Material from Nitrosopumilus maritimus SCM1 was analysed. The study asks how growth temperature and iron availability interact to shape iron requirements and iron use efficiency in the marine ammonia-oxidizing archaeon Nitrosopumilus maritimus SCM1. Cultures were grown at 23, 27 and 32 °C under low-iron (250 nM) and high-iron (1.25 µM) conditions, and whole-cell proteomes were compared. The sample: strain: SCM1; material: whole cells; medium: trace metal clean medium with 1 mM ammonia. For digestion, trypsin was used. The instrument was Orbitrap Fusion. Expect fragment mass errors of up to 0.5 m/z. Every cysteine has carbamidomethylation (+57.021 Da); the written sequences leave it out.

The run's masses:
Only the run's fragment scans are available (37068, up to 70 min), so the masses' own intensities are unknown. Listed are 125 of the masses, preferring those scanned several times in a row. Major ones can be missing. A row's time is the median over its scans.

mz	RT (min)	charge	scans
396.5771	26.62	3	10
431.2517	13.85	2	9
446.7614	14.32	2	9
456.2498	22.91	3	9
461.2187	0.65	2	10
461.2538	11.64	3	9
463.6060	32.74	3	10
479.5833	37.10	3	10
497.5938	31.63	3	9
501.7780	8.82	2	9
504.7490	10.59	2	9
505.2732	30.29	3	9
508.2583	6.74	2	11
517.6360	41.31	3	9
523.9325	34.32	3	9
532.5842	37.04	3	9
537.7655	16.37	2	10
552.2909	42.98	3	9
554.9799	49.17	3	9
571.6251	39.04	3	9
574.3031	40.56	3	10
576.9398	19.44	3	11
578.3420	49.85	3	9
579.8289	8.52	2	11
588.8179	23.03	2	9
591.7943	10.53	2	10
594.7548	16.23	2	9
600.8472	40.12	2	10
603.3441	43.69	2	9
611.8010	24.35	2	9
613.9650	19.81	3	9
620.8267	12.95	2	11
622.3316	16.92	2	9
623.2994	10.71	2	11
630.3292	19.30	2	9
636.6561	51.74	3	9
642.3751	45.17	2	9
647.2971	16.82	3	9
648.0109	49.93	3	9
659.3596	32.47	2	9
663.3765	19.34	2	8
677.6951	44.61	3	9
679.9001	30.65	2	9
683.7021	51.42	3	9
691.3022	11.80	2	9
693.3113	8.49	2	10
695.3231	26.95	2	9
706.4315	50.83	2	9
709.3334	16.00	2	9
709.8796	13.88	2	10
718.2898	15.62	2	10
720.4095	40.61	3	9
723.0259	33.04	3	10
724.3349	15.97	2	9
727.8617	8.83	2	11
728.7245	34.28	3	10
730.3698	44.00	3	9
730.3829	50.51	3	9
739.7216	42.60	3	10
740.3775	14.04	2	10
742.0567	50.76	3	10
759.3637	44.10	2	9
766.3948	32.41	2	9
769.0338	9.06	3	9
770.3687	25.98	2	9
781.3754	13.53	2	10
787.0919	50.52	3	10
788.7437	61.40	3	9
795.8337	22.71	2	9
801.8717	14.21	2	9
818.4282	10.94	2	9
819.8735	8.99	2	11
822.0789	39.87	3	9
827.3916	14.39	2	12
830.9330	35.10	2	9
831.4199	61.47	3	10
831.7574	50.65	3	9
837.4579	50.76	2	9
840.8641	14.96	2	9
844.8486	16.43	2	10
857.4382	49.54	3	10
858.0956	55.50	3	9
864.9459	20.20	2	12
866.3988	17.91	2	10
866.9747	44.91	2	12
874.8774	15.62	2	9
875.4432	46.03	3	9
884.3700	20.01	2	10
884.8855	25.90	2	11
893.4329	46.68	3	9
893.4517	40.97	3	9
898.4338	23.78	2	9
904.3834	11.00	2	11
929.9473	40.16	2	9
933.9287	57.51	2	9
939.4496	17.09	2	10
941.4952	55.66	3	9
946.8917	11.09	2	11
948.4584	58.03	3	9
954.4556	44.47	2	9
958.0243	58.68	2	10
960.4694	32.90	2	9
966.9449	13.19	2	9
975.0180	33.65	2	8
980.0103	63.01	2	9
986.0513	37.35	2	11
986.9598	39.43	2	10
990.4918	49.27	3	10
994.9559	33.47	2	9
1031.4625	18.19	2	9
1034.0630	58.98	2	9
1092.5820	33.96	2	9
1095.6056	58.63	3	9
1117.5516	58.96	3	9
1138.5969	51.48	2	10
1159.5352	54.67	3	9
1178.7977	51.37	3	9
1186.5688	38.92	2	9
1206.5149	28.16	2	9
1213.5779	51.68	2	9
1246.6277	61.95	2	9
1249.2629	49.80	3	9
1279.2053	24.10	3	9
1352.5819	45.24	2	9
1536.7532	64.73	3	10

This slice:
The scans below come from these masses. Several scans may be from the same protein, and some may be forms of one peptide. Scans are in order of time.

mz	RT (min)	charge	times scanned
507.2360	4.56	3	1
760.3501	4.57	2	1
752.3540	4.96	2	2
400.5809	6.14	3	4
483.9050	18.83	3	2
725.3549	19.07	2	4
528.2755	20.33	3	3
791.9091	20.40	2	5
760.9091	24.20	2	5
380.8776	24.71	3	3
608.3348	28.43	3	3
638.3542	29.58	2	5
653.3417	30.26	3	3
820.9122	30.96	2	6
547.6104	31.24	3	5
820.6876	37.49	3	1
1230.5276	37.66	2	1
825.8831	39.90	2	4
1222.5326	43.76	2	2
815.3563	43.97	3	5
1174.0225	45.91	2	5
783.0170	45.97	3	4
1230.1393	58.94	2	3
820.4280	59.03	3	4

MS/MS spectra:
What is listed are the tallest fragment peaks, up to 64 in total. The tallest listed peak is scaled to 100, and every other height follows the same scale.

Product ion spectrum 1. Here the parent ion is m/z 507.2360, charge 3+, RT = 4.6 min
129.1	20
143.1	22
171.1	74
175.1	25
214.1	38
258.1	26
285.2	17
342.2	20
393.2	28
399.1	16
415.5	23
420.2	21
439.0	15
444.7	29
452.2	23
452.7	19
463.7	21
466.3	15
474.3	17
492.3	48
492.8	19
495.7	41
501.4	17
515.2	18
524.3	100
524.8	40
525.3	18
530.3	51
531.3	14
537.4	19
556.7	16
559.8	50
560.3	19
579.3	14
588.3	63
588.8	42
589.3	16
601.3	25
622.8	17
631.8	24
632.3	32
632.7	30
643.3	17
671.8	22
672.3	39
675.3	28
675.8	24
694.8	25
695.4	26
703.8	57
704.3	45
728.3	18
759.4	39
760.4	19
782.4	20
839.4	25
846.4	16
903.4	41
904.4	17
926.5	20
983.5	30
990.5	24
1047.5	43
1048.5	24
Identified fragments: y1 +R (175.1), y3 +AM(+15.99) (393.2), y5 +AH (601.3), y7 +GT (759.4), y8 +S (846.4), y9 +G (903.4), y9^2+ (452.2), y11 +GS (1047.5), y11^2+ (524.3), y12^2+ +A (559.8), y13^2+ +G (588.3), y14^2+ +S (631.8), y15^2+ +S (675.3), y16^2+ +G (703.8), b2 +IG (171.1), b3 +S (258.1), a2 (143.1), y10^2+ or b13^2+ (495.7), y4 or b7 (530.3), y10 or b13 (990.5), prec-18^3+ (501.4), y7 isotope (760.4), y9 isotope (904.4), y11 isotope (1048.5)
Interpretation: IGSSGAGSGSGTAHAM(+15.99)R [99%]

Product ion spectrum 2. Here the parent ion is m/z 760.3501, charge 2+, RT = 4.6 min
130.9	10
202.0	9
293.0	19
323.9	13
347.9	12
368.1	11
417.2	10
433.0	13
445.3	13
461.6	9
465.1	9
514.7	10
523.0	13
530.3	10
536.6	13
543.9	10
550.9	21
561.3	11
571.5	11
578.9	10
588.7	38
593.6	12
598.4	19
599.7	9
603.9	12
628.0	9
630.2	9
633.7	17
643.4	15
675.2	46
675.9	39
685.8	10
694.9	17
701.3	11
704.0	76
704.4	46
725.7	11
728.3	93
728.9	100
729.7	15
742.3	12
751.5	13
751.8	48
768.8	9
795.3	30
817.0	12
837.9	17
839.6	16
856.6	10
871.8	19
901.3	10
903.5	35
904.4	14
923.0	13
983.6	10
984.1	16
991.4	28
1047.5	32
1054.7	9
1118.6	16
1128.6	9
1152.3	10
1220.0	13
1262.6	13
The same neutral mass as scan 1, at another charge and at about the same time. Recurring here: that scan's y9, y11, y13^2+, y15^2+ and y16^2+.
Identified fragments: y9 (903.5), y11 +GS (1047.5), y12 +A (1118.6), y13^2+ +G (588.7), y14 +S (1262.6), y15^2+ +S (675.2), y16^2+ +G (704.0), y7-17 (742.3), a6 (445.3), y4 or b7 (530.3), prec-18^2+ (751.8), y9 isotope (904.4)
Interpretation: IGSSGAGSGSGTAHAM(+15.99)R [99%]

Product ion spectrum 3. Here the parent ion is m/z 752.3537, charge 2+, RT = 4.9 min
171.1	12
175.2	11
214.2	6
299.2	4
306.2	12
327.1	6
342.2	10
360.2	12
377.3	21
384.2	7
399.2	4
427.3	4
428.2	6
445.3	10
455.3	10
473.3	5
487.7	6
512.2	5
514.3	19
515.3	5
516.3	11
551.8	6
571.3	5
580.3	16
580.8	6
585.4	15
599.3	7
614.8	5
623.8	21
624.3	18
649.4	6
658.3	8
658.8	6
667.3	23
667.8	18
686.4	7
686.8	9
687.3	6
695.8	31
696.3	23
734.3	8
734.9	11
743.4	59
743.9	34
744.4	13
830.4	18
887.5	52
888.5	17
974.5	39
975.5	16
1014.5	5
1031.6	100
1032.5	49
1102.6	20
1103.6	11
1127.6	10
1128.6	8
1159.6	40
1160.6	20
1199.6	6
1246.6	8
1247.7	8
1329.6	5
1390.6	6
Against scan 2, this peptide measures about 15.99 Da lighter. Moved by the same mass, divided by the ion's charge: that scan's y9 to 887.5, y11 to 1031.6, y12 to 1102.6, y13^2+ to 580.3, y14 to 1246.6.
Identified fragments: y1 +R (175.2), y2 +M (306.2), y3 +A (377.3), y4 +H (514.3), y5 +A (585.4), y6 +T (686.4), y8 +SG (830.4), y9 +G (887.5), y10 +S (974.5), y10^2+ (487.7), y11 +G (1031.6), y11^2+ (516.3), y12 +A (1102.6), y12^2+ (551.8), y13 +G (1159.6), y13^2+ (580.3), y14 +S (1246.6), y14^2+ (623.8), y15^2+ +S (667.3), y16 +G (1390.6), y16^2+ (695.8), b2 +IG (171.1), b6 (473.3), b14 (1127.6), b16 +AM (1329.6), y3-17 (360.2), y11-17 (1014.5), y14-18^2+ (614.8), y15-18^2+ (658.3), y16-18^2+ (686.8), b4-18 (327.1), b5-18 (384.2), b6-18 (455.3), b7-18 (512.2), b8-18 (599.3), a6 (445.3), y4 isotope (515.3), y9 isotope (888.5), y10 isotope (975.5), y11 isotope (1032.5), y12 isotope (1103.6), b14 isotope (1128.6), y13 isotope (1160.6), y14 isotope (1247.7)
Interpretation: IGSSGAGSGSGTAHAMR [99%]

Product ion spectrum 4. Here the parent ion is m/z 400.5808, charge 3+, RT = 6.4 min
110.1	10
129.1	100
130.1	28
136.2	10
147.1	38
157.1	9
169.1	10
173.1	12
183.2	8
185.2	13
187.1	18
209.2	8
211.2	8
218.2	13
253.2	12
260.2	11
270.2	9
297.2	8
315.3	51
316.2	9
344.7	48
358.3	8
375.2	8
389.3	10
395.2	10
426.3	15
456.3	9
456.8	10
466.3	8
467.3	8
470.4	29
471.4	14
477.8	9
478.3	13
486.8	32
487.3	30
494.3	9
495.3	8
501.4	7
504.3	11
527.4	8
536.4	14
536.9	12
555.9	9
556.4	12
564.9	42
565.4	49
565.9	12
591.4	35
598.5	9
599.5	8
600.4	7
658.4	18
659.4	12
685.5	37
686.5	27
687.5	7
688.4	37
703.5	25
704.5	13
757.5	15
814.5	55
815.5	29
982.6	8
Identified fragments: y1 +K (147.1), y2 +A (218.2), y3 +P (315.3), y6 +PYK (703.5), y8^2+ +IR (486.8), y9^2+ +V (536.4), y9^3+ (358.3), y10^2+ +G (564.9), b2 +AG (129.1), b7 (757.5), b9 +KP (982.6), y3-18 (297.2), y4-17 (426.3), b3-17 (211.2), imm(Y) (136.2), y6 isotope (704.5)
Interpretation: AGVIRPYKPAK [99%]

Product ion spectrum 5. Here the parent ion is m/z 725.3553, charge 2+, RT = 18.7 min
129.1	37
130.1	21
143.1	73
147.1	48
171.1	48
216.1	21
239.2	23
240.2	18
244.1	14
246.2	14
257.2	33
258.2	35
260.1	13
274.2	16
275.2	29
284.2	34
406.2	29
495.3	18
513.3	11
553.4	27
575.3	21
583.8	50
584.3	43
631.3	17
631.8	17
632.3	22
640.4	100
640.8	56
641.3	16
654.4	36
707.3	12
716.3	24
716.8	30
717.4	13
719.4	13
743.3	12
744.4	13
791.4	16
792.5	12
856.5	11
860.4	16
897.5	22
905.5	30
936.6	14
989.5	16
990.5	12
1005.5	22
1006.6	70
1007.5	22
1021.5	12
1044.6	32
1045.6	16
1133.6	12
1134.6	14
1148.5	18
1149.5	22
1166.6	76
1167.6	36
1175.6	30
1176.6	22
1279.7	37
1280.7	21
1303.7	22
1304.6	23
Identified fragments: y1 +K (147.1), y2 +Q (275.2), y3 +M (406.2), y4 +F (553.4), y5 +T (654.4), y6 +H (791.4), y7 +N (905.5), y8 +T (1006.6), y9 +C (1166.6), y9^2+ (583.8), y10 +L (1279.7), y10^2+ (640.4), b2 +GI (171.1), b3 +L (284.2), b8 (897.5), b9 +F (1044.6), b10 +M (1175.6), b11 +Q (1303.7), y1-18 (129.1), y2-18 (257.2), y2-17 (258.2), y8-17 (989.5), y9-18 (1148.5), a2 (143.1), prec-18^2+ (716.8), y8-17 isotope (990.5), y8 isotope (1007.5), b9 isotope (1045.6), y9 isotope (1167.6), b10 isotope (1176.6), y10 isotope (1280.7)
Interpretation: GILCTNHTFMQK [99%]

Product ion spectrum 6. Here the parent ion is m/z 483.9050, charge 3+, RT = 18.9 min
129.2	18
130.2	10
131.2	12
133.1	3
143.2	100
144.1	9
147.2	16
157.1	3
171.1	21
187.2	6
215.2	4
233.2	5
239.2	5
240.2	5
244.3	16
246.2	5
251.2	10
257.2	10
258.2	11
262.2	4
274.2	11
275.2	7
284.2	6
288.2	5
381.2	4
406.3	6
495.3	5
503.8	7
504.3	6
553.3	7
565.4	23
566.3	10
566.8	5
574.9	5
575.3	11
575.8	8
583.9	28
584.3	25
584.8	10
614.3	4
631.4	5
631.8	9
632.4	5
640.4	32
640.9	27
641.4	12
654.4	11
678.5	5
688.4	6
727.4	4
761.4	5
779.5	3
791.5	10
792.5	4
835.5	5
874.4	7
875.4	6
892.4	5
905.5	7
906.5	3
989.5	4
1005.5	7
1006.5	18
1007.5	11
Same neutral mass as scan 5, in a different charge state and at about the same time. Shared peaks include scan 5's y3, y4, y5, y6, y7, y8, y9^2+ and y10^2+.
Identified fragments: y1 +K (147.2), y3 +MQ (406.3), y4 +F (553.3), y5 +T (654.4), y6 +H (791.5), y7 +N (905.5), y8 +T (1006.5), y8^2+ (503.8), y9^2+ +C (583.9), y10^2+ +L (640.4), b2 +GI (171.1), b3 +L (284.2), y2-18 (257.2), y2-17 (258.2), y8-17 (989.5), a2 (143.2), y6 isotope (792.5), y7 isotope (906.5), y8 isotope (1007.5)
Interpretation: GILCTNHTFMQK [99%]

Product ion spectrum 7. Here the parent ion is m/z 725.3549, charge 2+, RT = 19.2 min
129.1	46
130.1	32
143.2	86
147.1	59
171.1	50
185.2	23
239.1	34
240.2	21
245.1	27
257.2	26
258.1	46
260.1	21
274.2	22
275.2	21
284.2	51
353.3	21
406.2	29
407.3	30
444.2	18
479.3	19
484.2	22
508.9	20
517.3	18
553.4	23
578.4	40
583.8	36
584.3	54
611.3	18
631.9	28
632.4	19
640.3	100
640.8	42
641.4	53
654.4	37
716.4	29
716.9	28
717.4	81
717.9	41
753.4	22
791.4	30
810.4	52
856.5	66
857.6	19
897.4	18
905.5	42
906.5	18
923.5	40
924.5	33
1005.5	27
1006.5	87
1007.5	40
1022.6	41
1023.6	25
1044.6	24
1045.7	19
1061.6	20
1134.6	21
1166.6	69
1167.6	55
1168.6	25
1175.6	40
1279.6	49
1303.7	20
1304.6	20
The same precursor as scan 5. The peaks in common include that scan's y5, y6, y7, y8, y9, y9^2+, y10 and y10^2+.
Identified fragments: y1 +K (147.1), y2 +Q (275.2), y3 +M (406.2), y4 +F (553.4), y5 +T (654.4), y6 +H (791.4), y7 +N (905.5), y8 +T (1006.5), y9 +C (1166.6), y9^2+ (583.8), y10 +L (1279.6), y10^2+ (640.3), b2 +GI (171.1), b3 +L (284.2), b4 +C (444.2), b8 (897.4), b9 +F (1044.6), b10 +M (1175.6), b11 +Q (1303.7), y1-18 (129.1), y2-18 (257.2), a2 (143.2), a5 (517.3), prec-18^2+ (716.4), y7 isotope (906.5), y8 isotope (1007.5), b9 isotope (1045.7), y9 isotope (1167.6)
Interpretation: GILCTNHTFMQK [99%]

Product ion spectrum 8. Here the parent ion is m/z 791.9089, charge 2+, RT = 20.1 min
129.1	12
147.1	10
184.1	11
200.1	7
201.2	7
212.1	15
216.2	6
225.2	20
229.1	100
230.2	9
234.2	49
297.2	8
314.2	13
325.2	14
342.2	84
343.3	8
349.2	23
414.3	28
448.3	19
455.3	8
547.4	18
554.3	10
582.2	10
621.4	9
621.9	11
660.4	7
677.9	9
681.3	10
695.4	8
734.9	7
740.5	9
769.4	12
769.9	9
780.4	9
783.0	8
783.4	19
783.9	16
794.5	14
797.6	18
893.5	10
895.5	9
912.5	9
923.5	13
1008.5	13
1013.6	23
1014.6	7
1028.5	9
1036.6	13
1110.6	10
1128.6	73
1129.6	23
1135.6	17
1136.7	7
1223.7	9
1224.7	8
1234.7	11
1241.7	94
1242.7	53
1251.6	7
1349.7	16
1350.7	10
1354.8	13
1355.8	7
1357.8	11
Identified fragments: y1 +K (147.1), y2 +S (234.2), y3 +D (349.2), y4 +V (448.3), y5 +V (547.4), y6 +I (660.4), y7 +H (797.6), y8 +D (912.5), y9 +T (1013.6), y10 +D (1128.6), y11 +I (1241.7), y11^2+ (621.4), y12 +I (1354.8), y12^2+ (677.9), y13^2+ +N (734.9), b2 +NN (229.1), b3 +I (342.2), b4 +I (455.3), b8 (923.5), b9 +I (1036.6), b10 +V (1135.6), b11 +V (1234.7), b12 +D (1349.7), y1-18 (129.1), y2-18 (216.2), y10-18 (1110.6), y11-18 (1223.7), b2-17 (212.1), b3-17 (325.2), b7-17 (769.4), a2 (201.2), a3 (314.2), y8-17 or a8 (895.5), prec-18^2+ (783.0), y9 isotope (1014.6), y10 isotope (1129.6), b10 isotope (1136.7), y11 isotope (1242.7), b12 isotope (1350.7), y12 isotope (1355.8)
Interpretation: NNIIDTDHIVVDSK [99%]

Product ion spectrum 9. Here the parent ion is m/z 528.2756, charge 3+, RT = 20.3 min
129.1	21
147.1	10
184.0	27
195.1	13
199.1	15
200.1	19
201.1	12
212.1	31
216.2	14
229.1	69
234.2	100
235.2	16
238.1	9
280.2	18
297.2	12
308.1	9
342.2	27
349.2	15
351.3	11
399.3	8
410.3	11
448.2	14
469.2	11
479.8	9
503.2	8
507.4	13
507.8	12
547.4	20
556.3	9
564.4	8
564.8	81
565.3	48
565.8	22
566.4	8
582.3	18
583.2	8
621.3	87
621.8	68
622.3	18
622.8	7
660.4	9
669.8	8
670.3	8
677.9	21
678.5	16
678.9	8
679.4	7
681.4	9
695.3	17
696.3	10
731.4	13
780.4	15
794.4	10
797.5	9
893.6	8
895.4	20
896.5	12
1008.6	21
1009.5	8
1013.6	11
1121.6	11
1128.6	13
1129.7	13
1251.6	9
The same neutral mass as scan 8, at another charge and at about the same time. The peaks in common include that scan's y4, y5, y6, y7, y9, y10, y11^2+ and y12^2+.
Identified fragments: y1 +K (147.1), y2 +S (234.2), y3 +D (349.2), y4 +V (448.2), y5 +V (547.4), y6 +I (660.4), y7 +H (797.5), y7^2+ (399.3), y9 +TD (1013.6), y9^2+ (507.4), y10 +D (1128.6), y10^2+ (564.8), y11^2+ +I (621.3), y12^2+ +I (677.9), b2 +NN (229.1), b3 +I (342.2), y1-18 (129.1), y7-17 (780.4), y12-17^2+ (669.8), b2-17 (212.1), y8-17 or a8 (895.4)
Interpretation: NNIIDTDHIVVDSK [99%]

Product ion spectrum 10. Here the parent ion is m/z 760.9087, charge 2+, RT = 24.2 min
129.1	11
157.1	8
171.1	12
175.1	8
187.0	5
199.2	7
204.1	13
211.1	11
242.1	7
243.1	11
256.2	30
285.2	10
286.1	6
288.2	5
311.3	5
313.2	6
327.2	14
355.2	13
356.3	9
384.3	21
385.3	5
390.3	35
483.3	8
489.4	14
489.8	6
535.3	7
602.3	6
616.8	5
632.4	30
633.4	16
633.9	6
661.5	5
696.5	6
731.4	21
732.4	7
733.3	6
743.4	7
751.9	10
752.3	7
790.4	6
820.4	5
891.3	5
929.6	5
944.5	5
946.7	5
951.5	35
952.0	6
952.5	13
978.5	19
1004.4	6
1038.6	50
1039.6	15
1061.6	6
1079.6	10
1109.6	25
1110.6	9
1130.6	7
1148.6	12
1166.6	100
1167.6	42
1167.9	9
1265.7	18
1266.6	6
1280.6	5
Identified fragments: y1 +R (175.1), y2 +L (288.2), y6 (632.4), y7 +V (731.4), y9 +GY (951.5), y10 +S (1038.6), y11 +A (1109.6), y12 +G (1166.6), y13 +V (1265.7), b3 +VGV (256.2), b4 +V (355.2), b6 +GA (483.3), b9 +SGY (790.4), b11 +VG (946.7), y12-18 (1148.6), a2 (129.1), a5 (384.3), prec-18^2+ (751.9), y7 isotope (732.4), y10 isotope (1039.6), y11 isotope (1110.6), y12 isotope (1167.6), y13 isotope (1266.6)
Interpretation: VGVVGASGYVGGETLR [99%]

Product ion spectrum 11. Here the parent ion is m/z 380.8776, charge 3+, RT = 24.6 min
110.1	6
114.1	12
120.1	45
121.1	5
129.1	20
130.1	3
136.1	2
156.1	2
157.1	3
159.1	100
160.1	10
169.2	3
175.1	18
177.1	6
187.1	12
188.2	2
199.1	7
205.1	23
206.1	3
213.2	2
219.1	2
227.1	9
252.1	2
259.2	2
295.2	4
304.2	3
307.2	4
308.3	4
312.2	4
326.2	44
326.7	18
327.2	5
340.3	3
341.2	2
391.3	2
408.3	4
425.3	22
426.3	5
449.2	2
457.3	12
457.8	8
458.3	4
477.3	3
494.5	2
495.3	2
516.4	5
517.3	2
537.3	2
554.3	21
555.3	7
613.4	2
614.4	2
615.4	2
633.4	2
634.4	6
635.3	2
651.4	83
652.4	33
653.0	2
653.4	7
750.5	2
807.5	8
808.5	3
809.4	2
Identified fragments: y1 +R (175.1), y2 +H (312.2), y3 +L (425.3), y3^2+ (213.2), y4 +E (554.3), y5 +P (651.4), y5^2+ (326.2), y6 +V (750.5), y7 +G (807.5), b2 +SV (187.1), b4 +FG (391.3), y2-17 (295.2), y3-17 (408.3), y4-17 (537.3), y5-18 (633.4), y5-17 (634.4), b2-18 (169.2), a2 (159.1), imm(H) (110.1), imm(F) (120.1), y3 isotope (426.3), y4 isotope (555.3), y5-17 isotope (635.3), y5 isotope (652.4), y7 isotope (808.5)
Interpretation: SVFGVPELHR [99%]

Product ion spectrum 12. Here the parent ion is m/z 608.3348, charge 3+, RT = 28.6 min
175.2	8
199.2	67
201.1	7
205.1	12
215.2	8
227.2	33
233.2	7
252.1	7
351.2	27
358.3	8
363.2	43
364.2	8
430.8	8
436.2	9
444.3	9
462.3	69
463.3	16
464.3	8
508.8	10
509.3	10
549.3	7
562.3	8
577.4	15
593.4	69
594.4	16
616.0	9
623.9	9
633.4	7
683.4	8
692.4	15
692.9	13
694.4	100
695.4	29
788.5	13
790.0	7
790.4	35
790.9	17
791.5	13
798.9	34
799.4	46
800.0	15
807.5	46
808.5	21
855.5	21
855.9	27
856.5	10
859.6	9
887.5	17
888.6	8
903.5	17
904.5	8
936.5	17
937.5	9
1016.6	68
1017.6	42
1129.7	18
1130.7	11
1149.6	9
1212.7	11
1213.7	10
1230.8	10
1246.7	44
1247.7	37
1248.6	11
Identified fragments: y1 +R (175.2), y3 +TS (363.2), y4 +V (462.3), y5 +M (593.4), y6 +T (694.4), y7 +I (807.5), y8 +E (936.5), y10 +NV (1149.6), y11 +P (1246.7), y11^2+ (623.9), y12^2+ +H (692.4), y14^2+ +VN (798.9), y15^2+ +L (855.9), b2 +LL (227.2), b5 +VNH (577.4), b7 +PN (788.5), b8 +V (887.5), b9 +E (1016.6), b9^2+ (508.8), b10 +I (1129.7), b11 +T (1230.8), b11^2+ (616.0), y12-18^2+ (683.4), y14-18^2+ (790.0), a2 (199.2), a5 (549.3), b8^2+ or y4-18 (444.3), y3 isotope (364.2), y4 isotope (463.3), y5 isotope (594.4), y6 isotope (695.4), y7 isotope (808.5), b8 isotope (888.6), y8 isotope (937.5), b9 isotope (1017.6), b10 isotope (1130.7), y11 isotope (1247.7)
Interpretation: LLVNHPNVEITMVTSR [99%]

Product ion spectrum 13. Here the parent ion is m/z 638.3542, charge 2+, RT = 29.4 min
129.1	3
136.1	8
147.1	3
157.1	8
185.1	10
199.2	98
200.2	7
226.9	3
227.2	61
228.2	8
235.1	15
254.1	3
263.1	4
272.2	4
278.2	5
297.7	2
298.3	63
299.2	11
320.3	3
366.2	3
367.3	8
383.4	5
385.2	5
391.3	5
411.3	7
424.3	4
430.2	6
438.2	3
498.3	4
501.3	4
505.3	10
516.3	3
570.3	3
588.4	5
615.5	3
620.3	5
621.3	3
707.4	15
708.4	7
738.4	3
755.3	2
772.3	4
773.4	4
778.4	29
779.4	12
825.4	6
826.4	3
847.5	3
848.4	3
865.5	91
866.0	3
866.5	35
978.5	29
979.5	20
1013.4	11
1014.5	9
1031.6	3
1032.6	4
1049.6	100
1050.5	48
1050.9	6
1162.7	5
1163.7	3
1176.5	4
Identified fragments: y1 +K (147.1), y2 +M (278.2), y3 +L (391.3), y4 +N (505.3), y5 +D (620.3), y6 +S (707.4), y7 +A (778.4), y8 +S (865.5), y9 +L (978.5), y10 +A (1049.6), y11 +I (1162.7), b2 +LI (227.2), b3 +A (298.3), b4 +L (411.3), b5 +S (498.3), y1-18 (129.1), y8-18 (847.5), y10-18 (1031.6), y10-17 (1032.6), a2 (199.2), a4 (383.4), y6 isotope (708.4), y7 isotope (779.4), y9 isotope (979.5), y10 isotope (1050.5), y11 isotope (1163.7)
Interpretation: LIALSASDNLMK [99%]

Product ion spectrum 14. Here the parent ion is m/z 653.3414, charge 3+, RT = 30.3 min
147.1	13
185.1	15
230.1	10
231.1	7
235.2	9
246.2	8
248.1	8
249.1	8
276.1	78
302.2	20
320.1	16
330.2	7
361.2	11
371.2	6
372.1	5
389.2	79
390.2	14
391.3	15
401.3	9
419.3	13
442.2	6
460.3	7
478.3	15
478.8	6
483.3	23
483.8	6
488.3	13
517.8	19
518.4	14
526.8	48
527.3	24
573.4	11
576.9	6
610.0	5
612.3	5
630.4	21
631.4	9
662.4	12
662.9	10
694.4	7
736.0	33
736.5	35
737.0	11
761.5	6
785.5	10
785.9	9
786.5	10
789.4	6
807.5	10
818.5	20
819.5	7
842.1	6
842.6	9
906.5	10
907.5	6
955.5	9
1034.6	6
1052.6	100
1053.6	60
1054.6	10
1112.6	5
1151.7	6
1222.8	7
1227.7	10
Identified fragments: y1 +K (147.1), y2 +V (246.2), y7 (761.5), y8 +G (818.5), y9 +H (955.5), y9^2+ (478.3), y10 +P (1052.6), y10^2+ (526.8), y11 +V (1151.7), y12 +A (1222.8), y13^2+ +T (662.4), y15^2+ +VF (785.5), y16^2+ +L (842.1), b2 +CD (276.1), b3 +L (389.2), b7 (807.5), y10-18 (1034.6), y10-18^2+ (517.8), b3-18 (371.2), b7-18 (789.4), a2 (248.1), a3 (361.2), a4 (460.3), b4 or y4 (488.3), y14^2+ or b14^2+ (736.0), b8 or b17^2+ (906.5), b3 isotope (390.2), y8 isotope (819.5), y10 isotope (1053.6)
Interpretation: CDLVFTAVPHGTATEIVK [99%]

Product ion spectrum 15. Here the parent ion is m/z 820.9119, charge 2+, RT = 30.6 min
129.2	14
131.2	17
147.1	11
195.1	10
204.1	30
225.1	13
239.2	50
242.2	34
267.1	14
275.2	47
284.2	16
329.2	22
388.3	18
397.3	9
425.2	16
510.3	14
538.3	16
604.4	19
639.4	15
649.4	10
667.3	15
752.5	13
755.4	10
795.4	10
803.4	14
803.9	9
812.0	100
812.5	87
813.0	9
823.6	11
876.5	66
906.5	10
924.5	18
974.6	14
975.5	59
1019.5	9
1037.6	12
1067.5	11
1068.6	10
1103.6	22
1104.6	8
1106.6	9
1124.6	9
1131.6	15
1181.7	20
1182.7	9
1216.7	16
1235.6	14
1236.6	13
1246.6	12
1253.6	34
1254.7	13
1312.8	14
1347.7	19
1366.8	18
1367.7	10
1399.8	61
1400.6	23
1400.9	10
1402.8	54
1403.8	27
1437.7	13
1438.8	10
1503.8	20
Identified fragments: y1 +K (147.1), y2 +G (204.1), y3 +A (275.2), y4 +I (388.3), y6 +SE (604.4), y9 +QEL (974.6), y10 +E (1103.6), y11 +I (1216.7), y13 +GE (1402.8), y14 +T (1503.8), y14^2+ (752.5), b2 +HT (239.2), b4 +GE (425.2), b5 +I (538.3), b6 +E (667.3), b7 +Q (795.4), b8 +E (924.5), b9 +L (1037.6), b10 +S (1124.6), b11 +E (1253.6), b12 +I (1366.8), b13 +A (1437.7), y1-18 (129.2), b6-18 (649.4), b8-18 (906.5), b9-18 (1019.5), b10-18 (1106.6), b11-18 (1235.6), a4 (397.3), a5 (510.3), a6 (639.4), prec-18^2+ (812.0), y10 isotope (1104.6), b11 isotope (1254.7), b12 isotope (1367.7), y13 isotope (1403.8), b13 isotope (1438.8)
Interpretation: HTGEIEQELSEIAGK [99%]

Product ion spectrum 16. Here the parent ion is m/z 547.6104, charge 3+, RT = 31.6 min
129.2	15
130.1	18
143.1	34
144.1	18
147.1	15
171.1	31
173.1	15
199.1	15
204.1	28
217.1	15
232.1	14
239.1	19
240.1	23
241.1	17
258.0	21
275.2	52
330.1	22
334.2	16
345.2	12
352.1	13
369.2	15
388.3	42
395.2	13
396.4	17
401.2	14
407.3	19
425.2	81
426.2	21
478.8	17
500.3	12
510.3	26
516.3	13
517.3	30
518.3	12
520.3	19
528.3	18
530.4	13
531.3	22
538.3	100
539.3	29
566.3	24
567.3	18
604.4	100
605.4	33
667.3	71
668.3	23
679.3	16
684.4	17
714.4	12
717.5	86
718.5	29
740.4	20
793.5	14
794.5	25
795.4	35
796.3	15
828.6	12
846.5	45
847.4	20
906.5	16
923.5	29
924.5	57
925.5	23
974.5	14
Same neutral mass as scan 15, at another charge. Shared peaks include scan 15's b7, b8, y1, y2, y3, y4, y6 and y9.
Identified fragments: y1 +K (147.1), y2 +G (204.1), y3 +A (275.2), y4 +I (388.3), y5 +E (517.3), y6 +S (604.4), y7 +L (717.5), y8 +E (846.5), y9 +Q (974.5), b2 +HT (239.1), b4 +GE (425.2), b5 +I (538.3), b6 +E (667.3), b6^2+ (334.2), b7 +Q (795.4), b8 +E (924.5), y1-18 (129.2), y5-17 (500.3), b5-18 (520.3), a5 or b9-18^2+ (510.3), b4 isotope (426.2), y5 isotope (518.3), b5 isotope (539.3), y6 isotope (605.4), b6 isotope (668.3), y7 isotope (718.5), b7 isotope (796.3), y8 isotope (847.4), b8 isotope (925.5)
Interpretation: HTGEIEQELSEIAGK [99%]

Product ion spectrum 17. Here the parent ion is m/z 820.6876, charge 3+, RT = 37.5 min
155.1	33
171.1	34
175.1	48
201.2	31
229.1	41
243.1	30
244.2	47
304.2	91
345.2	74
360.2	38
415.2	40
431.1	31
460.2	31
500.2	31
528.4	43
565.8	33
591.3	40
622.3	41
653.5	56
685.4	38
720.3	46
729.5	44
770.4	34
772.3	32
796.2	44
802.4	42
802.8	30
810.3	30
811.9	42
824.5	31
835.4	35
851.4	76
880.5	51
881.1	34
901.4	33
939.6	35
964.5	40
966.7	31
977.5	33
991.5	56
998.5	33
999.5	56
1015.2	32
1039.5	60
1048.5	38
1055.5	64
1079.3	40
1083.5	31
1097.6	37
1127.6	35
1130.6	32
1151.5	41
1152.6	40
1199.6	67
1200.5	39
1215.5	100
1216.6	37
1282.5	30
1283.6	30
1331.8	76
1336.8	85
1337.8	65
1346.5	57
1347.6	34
Identified fragments: y1 +R (175.1), y3 +GL (345.2), y4 +D (460.2), y5 +M (591.3), y6 +E (720.3), y7 +D (835.4), y9 +GF (1039.5), y10 +C (1199.6), y11 +M(+15.99) (1346.5), b6 (415.2), b7 +I (528.4), b9 +QN (770.4), b10 +M (901.4), y10 isotope (1200.5), y11 isotope (1347.6)
Interpretation: GAAGSAIQNMNVM(+15.99)CGFDEMDGLR [70%] / GAAGSAIQNM(+15.99)NVMCGFDEMDGLR [25%]
The peaks do not settle the modification site.

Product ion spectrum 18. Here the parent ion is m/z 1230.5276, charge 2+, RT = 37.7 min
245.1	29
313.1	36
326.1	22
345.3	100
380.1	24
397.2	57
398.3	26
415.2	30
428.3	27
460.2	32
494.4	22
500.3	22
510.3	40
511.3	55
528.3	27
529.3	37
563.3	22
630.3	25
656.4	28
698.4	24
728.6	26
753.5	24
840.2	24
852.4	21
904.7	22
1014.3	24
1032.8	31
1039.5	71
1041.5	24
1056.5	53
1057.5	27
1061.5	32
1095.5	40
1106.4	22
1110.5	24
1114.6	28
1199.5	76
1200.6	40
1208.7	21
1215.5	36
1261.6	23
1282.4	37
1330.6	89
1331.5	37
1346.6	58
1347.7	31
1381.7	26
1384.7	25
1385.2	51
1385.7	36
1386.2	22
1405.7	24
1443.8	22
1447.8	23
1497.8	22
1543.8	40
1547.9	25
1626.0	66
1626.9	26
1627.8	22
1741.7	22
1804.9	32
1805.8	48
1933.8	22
Identified fragments: y3 +GLR (345.3), y4 +D (460.2), y9 (1039.5), y10 +C (1199.5), y11 +M (1330.6), y13 +NV (1543.8), y15 +NM(+15.99) (1804.9), b6 (415.2), b7 +I (528.3), b8 +Q (656.4), b13 (1261.6), b5-18 (326.1), b6-18 (397.2), b7-18 (510.3), b9-17 (753.5), a7 (500.3), y10 isotope (1200.6), y11 isotope (1331.5)
Interpretation: GAAGSAIQNM(+15.99)NVMCGFDEMDGLR [60%] / GAAGSAIQNMNVM(+15.99)CGFDEMDGLR [30%]
The peaks do not settle the modification site.

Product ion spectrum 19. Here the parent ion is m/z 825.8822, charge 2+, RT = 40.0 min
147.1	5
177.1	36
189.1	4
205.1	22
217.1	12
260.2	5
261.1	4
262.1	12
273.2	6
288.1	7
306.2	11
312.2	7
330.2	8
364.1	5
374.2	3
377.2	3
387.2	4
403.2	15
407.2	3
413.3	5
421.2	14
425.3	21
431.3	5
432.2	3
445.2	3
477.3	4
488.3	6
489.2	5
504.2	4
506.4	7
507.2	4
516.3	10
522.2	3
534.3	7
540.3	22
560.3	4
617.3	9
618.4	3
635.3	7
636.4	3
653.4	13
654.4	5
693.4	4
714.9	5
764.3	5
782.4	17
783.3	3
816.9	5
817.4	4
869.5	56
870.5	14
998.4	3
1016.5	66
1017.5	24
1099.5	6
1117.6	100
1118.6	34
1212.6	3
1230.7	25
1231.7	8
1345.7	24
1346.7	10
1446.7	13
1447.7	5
Identified fragments: y1 +K (147.1), y2 +D (262.1), y3 +Y (425.3), y4 +D (540.3), y5 +L (653.4), y7 +SE (869.5), y8 +F (1016.5), y9 +T (1117.6), y10 +L (1230.7), y11 +D (1345.7), y12 +T (1446.7), b2 +GF (205.1), b3 +T (306.2), b4 +D (421.2), b5 +L (534.3), y3-18 (407.2), y4-18 (522.2), y9-18 (1099.5), y10-18 (1212.6), y12-18^2+ (714.9), b3-18 (288.1), b4-18 (403.2), b5-18 (516.3), b6-18 (617.3), a2 (177.1), a5 (506.4), y6 or b7 (782.4), prec-18^2+ (816.9), y5 isotope (654.4), y7 isotope (870.5), y8 isotope (1017.5), y9 isotope (1118.6), y10 isotope (1231.7), y11 isotope (1346.7), y12 isotope (1447.7)
Interpretation: GFTDLTFSELDYDK [99%]

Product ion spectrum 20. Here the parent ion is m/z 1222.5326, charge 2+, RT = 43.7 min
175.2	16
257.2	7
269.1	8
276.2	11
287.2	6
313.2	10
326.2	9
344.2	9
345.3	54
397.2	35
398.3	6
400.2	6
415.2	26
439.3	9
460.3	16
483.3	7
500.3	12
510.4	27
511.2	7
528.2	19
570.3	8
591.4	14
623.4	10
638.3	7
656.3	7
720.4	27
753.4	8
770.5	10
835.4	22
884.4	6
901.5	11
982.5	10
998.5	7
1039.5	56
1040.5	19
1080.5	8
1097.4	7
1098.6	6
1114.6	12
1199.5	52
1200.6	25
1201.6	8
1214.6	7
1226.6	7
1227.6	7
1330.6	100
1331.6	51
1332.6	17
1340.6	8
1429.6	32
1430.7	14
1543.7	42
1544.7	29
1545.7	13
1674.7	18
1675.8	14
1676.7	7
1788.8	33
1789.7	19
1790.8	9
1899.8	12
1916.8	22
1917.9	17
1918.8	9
Identified fragments: y1 +R (175.2), y3 +GL (345.3), y4 +D (460.3), y5 +M (591.4), y6 +E (720.4), y7 +D (835.4), y8 +F (982.5), y9 +G (1039.5), y10 +C (1199.5), y11 +M (1330.6), y12 +V (1429.6), y13 +N (1543.7), y14 +M (1674.7), y15 +N (1788.8), y16 +Q (1916.8), b4 (257.2), b5 +S (344.2), b6 +A (415.2), b7 +I (528.2), b8 +Q (656.3), b9 +N (770.5), b10 +M (901.5), b12 +NV (1114.6), y16-17 (1899.8), b5-18 (326.2), b6-18 (397.2), b7-18 (510.4), b8-18 (638.3), b9-17 (753.4), b10-17 (884.4), b11-17 (998.5), b12-17 (1097.4), a7 (500.3), b6-18 isotope (398.3), b7-18 isotope (511.2), y9 isotope (1040.5), b12-17 isotope (1098.6), y10 isotope (1200.6), y11 isotope (1331.6), y12 isotope (1430.7), y13 isotope (1544.7), y14 isotope (1675.8), y15 isotope (1789.7), y16 isotope (1917.9)
Interpretation: GAAGSAIQNMNVMCGFDEMDGLR [99%]

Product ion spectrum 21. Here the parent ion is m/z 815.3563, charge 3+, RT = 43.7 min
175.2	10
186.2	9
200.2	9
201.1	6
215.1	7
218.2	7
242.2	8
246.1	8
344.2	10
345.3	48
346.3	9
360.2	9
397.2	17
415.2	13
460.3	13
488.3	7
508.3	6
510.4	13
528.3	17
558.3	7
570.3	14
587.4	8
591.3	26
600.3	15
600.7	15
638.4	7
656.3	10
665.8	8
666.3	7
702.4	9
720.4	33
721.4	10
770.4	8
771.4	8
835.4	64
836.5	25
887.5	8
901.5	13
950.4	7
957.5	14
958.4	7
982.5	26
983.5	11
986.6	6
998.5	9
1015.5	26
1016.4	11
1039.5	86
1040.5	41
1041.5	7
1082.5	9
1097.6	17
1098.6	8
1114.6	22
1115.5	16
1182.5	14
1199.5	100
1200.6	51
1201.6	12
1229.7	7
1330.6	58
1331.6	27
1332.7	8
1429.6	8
The same neutral mass as scan 20, in a different charge state and at about the same time. Recurring here: that scan's y5, y6, y7, y8, y9, y10, y11 and y12.
Identified fragments: y1 +R (175.2), y3 +GL (345.3), y4 +D (460.3), y5 +M (591.3), y6 +E (720.4), y7 +D (835.4), y8 +F (982.5), y9 +G (1039.5), y10 +C (1199.5), y10^2+ (600.3), y11 +M (1330.6), y11^2+ (665.8), y12 +V (1429.6), b3 +GAA (200.2), b5 +GS (344.2), b6 +A (415.2), b7 +I (528.3), b8 +Q (656.3), b9 +N (770.4), b10 +M (901.5), b11^2+ +N (508.3), b12 +V (1114.6), y6-18 (702.4), y10-17 (1182.5), b6-18 (397.2), b7-18 (510.4), b8-18 (638.4), b11-17 (998.5), b12-17 (1097.6), b11 or y17^2+ (1015.5), y6 isotope (721.4), y7 isotope (836.5), y8 isotope (983.5), y9 isotope (1040.5), b12-17 isotope (1098.6), b12 isotope (1115.5), y10 isotope (1200.6), y11 isotope (1331.6)
Interpretation: GAAGSAIQNMNVMCGFDEMDGLR [99%]

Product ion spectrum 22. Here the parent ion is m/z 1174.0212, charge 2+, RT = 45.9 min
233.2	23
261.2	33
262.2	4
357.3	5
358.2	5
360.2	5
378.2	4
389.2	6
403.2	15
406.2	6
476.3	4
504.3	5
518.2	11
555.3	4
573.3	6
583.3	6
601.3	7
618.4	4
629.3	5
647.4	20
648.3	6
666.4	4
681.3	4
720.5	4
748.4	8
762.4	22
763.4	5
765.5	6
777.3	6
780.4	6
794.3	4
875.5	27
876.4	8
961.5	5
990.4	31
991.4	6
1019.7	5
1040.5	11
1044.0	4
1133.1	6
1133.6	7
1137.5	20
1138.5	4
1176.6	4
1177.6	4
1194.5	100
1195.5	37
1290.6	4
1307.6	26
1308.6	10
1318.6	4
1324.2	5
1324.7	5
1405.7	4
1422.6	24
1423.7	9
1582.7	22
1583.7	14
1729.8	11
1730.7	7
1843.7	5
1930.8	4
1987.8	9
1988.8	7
Identified fragments: y3 +NNR (403.2), y4 +D (518.2), y5 +E (647.4), y6 +D (762.4), y7 +L (875.5), y8 +D (990.4), y9 +F (1137.5), y10 +G (1194.5), y11 +I (1307.6), y12 +D (1422.6), y13 +C (1582.7), y14 +F (1729.8), y15 +N (1843.7), y16 +S (1930.8), y17 +G (1987.8), y18^2+ +V (1044.0), b2 +FL (261.2), b3 +V (360.2), b5 +GS (504.3), b6 +N (618.4), b7 +F (765.5), b9 +CD (1040.5), y5-18 (629.3), y10-18 (1176.6), y11-17 (1290.6), y12-17 (1405.7), b6-17 (601.3), b7-17 (748.4), a2 (233.2), a4 (389.2), a5 (476.3), y5 isotope (648.3), y6 isotope (763.4), y7 isotope (876.4), y8 isotope (991.4), y9 isotope (1138.5), y10-18 isotope (1177.6), y10 isotope (1195.5), y11 isotope (1308.6), y12 isotope (1423.7), y13 isotope (1583.7), y14 isotope (1730.7), y17 isotope (1988.8)
Interpretation: FLVGSNFCDIGFDLDEDNNR [99%]

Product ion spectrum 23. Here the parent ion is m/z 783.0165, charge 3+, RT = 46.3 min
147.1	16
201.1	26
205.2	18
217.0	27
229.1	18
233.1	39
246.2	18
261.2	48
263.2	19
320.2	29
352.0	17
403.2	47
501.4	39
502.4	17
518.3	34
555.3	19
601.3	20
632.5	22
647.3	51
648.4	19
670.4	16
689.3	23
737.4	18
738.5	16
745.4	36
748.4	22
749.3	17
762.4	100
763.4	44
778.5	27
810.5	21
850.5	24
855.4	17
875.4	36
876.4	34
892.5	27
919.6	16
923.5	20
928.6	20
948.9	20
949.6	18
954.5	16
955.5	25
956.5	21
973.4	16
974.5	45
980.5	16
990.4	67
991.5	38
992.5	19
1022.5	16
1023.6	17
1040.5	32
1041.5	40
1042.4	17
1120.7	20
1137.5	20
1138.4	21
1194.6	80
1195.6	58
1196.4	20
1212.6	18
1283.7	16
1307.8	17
Same neutral mass as scan 22, at another charge and at about the same time. Recurring here: scan 22's y3, y4, y5, y6, y7, y8, y9 and y10.
Identified fragments: y3 +NNR (403.2), y4 +D (518.3), y5 +E (647.3), y6 +D (762.4), y7 +L (875.4), y8 +D (990.4), y9 +F (1137.5), y10 +G (1194.6), b2 +FL (261.2), b9 (1040.5), b6-17 (601.3), b7-17 (748.4), b9-18 (1022.5), b12-18^2+ (670.4), a2 (233.1), y5 isotope (648.4), y6 isotope (763.4), y8 isotope (991.5), y10 isotope (1195.6)
Interpretation: FLVGSNFCDIGFDLDEDNNR [99%]

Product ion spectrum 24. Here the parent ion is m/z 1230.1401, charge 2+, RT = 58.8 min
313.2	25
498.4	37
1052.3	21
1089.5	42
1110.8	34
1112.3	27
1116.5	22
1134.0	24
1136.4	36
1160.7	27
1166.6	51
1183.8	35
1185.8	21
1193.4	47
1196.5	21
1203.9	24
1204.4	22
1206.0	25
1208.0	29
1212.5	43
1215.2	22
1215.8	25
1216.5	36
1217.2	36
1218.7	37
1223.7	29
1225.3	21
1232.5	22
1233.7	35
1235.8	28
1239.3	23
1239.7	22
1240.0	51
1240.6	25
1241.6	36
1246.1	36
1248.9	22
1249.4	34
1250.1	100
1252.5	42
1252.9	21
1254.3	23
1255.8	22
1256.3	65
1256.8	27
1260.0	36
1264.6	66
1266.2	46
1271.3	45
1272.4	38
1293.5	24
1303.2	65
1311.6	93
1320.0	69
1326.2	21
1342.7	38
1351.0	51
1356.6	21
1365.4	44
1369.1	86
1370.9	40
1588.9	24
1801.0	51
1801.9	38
Identified fragments: y4 (498.4), y11 (1185.8), y17 (1801.0), b3 +AQL (313.2), y17 isotope (1801.9)
Interpretation: AQLVSCPGCMAVTSMLALAPLIR [60%]

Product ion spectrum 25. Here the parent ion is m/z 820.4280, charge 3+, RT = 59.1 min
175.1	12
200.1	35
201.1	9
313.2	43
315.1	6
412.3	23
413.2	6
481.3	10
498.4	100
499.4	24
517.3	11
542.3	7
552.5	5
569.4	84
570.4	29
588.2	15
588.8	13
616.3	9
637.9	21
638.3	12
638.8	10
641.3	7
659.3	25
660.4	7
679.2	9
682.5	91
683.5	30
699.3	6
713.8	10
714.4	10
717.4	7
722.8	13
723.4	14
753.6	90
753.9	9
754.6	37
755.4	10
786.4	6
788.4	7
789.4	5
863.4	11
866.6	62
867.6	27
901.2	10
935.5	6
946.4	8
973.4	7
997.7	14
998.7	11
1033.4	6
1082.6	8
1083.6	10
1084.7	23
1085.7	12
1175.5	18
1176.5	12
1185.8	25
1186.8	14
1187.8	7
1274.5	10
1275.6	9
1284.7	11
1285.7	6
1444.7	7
Identified fragments: y1 +R (175.1), y4 +PLI (498.4), y5 +A (569.4), y6 +L (682.5), y7 +A (753.6), y8 +L (866.6), y9 +M (997.7), y10 +S (1084.7), y11 +T (1185.8), y12 +V (1284.7), y17^2+ (901.2), b2 +AQ (200.1), b3 +L (313.2), b4 +V (412.3), b6 +SC (659.3), b9 +PGC (973.4), b11 +MA (1175.5), b11^2+ (588.2), b12 +V (1274.5), b12^2+ (637.9), y5-17 (552.5), b6-18 (641.3), b14-18 (1444.7), b14-18^2+ (722.8), b15-18^2+ (788.4), b5-18 or y4-17 (481.3), b4 isotope (413.2), y5 isotope (570.4), b6 isotope (660.4), y6 isotope (683.5), y8 isotope (867.6), y9 isotope (998.7), y10 isotope (1085.7), b11 isotope (1176.5), y11 isotope (1186.8), b12 isotope (1275.6), y12 isotope (1285.7)
Interpretation: AQLVSCPGCMAVTSMLALAPLIR [99%]

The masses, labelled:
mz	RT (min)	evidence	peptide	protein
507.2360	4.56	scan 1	IGSSGAGSGSGTAHAM(+15.99)R	lysY
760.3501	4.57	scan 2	IGSSGAGSGSGTAHAM(+15.99)R	lysY
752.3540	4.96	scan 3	IGSSGAGSGSGTAHAMR	lysY
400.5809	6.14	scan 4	AGVIRPYKPAK	lysY
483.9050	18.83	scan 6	GILCTNHTFMQK	lysY
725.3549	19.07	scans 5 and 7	GILCTNHTFMQK	lysY
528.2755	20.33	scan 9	NNIIDTDHIVVDSK	lysY
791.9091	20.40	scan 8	NNIIDTDHIVVDSK	lysY
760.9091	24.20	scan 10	VGVVGASGYVGGETLR	lysY
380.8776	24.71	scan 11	SVFGVPELHR	lysY
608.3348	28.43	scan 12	LLVNHPNVEITMVTSR	lysY
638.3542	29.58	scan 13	LIALSASDNLMK	lysY
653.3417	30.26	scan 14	CDLVFTAVPHGTATEIVK	lysY
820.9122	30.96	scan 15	HTGEIEQELSEIAGK	lysY
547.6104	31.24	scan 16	HTGEIEQELSEIAGK	lysY
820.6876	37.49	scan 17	GAAGSAIQNMNVM(+15.99)CGFDEMDGLR (site uncertain)	lysY
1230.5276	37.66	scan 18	GAAGSAIQNM(+15.99)NVMCGFDEMDGLR (site uncertain)	lysY
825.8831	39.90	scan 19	GFTDLTFSELDYDK	lysY
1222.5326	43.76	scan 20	GAAGSAIQNMNVMCGFDEMDGLR	lysY
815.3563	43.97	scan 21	GAAGSAIQNMNVMCGFDEMDGLR	lysY
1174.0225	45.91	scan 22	FLVGSNFCDIGFDLDEDNNR	lysY
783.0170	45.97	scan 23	FLVGSNFCDIGFDLDEDNNR	lysY
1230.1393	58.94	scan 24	AQLVSCPGCMAVTSMLALAPLIR (uncertain)	lysY, if the peptide is right
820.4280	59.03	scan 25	AQLVSCPGCMAVTSMLALAPLIR	lysY

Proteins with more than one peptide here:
- Scans 1, 2, 3, 4, 5, 6, 7, 8, 9, 10, 11, 12, 13, 14, 15, 16, 17, 18, 19, 20, 21, 22, 23 and 25: 14 peptides of Putative [LysW]-L-2-aminoadipate/[LysW]-L-glutamate phosphate reductase (lysY, A9A1K6). These scans cover residues 3-34, 50-63, 68-85, 126-135, 141-205, 208-222, 238-249 and 287-341 of its 348 residues. Scan 24 may belong here too.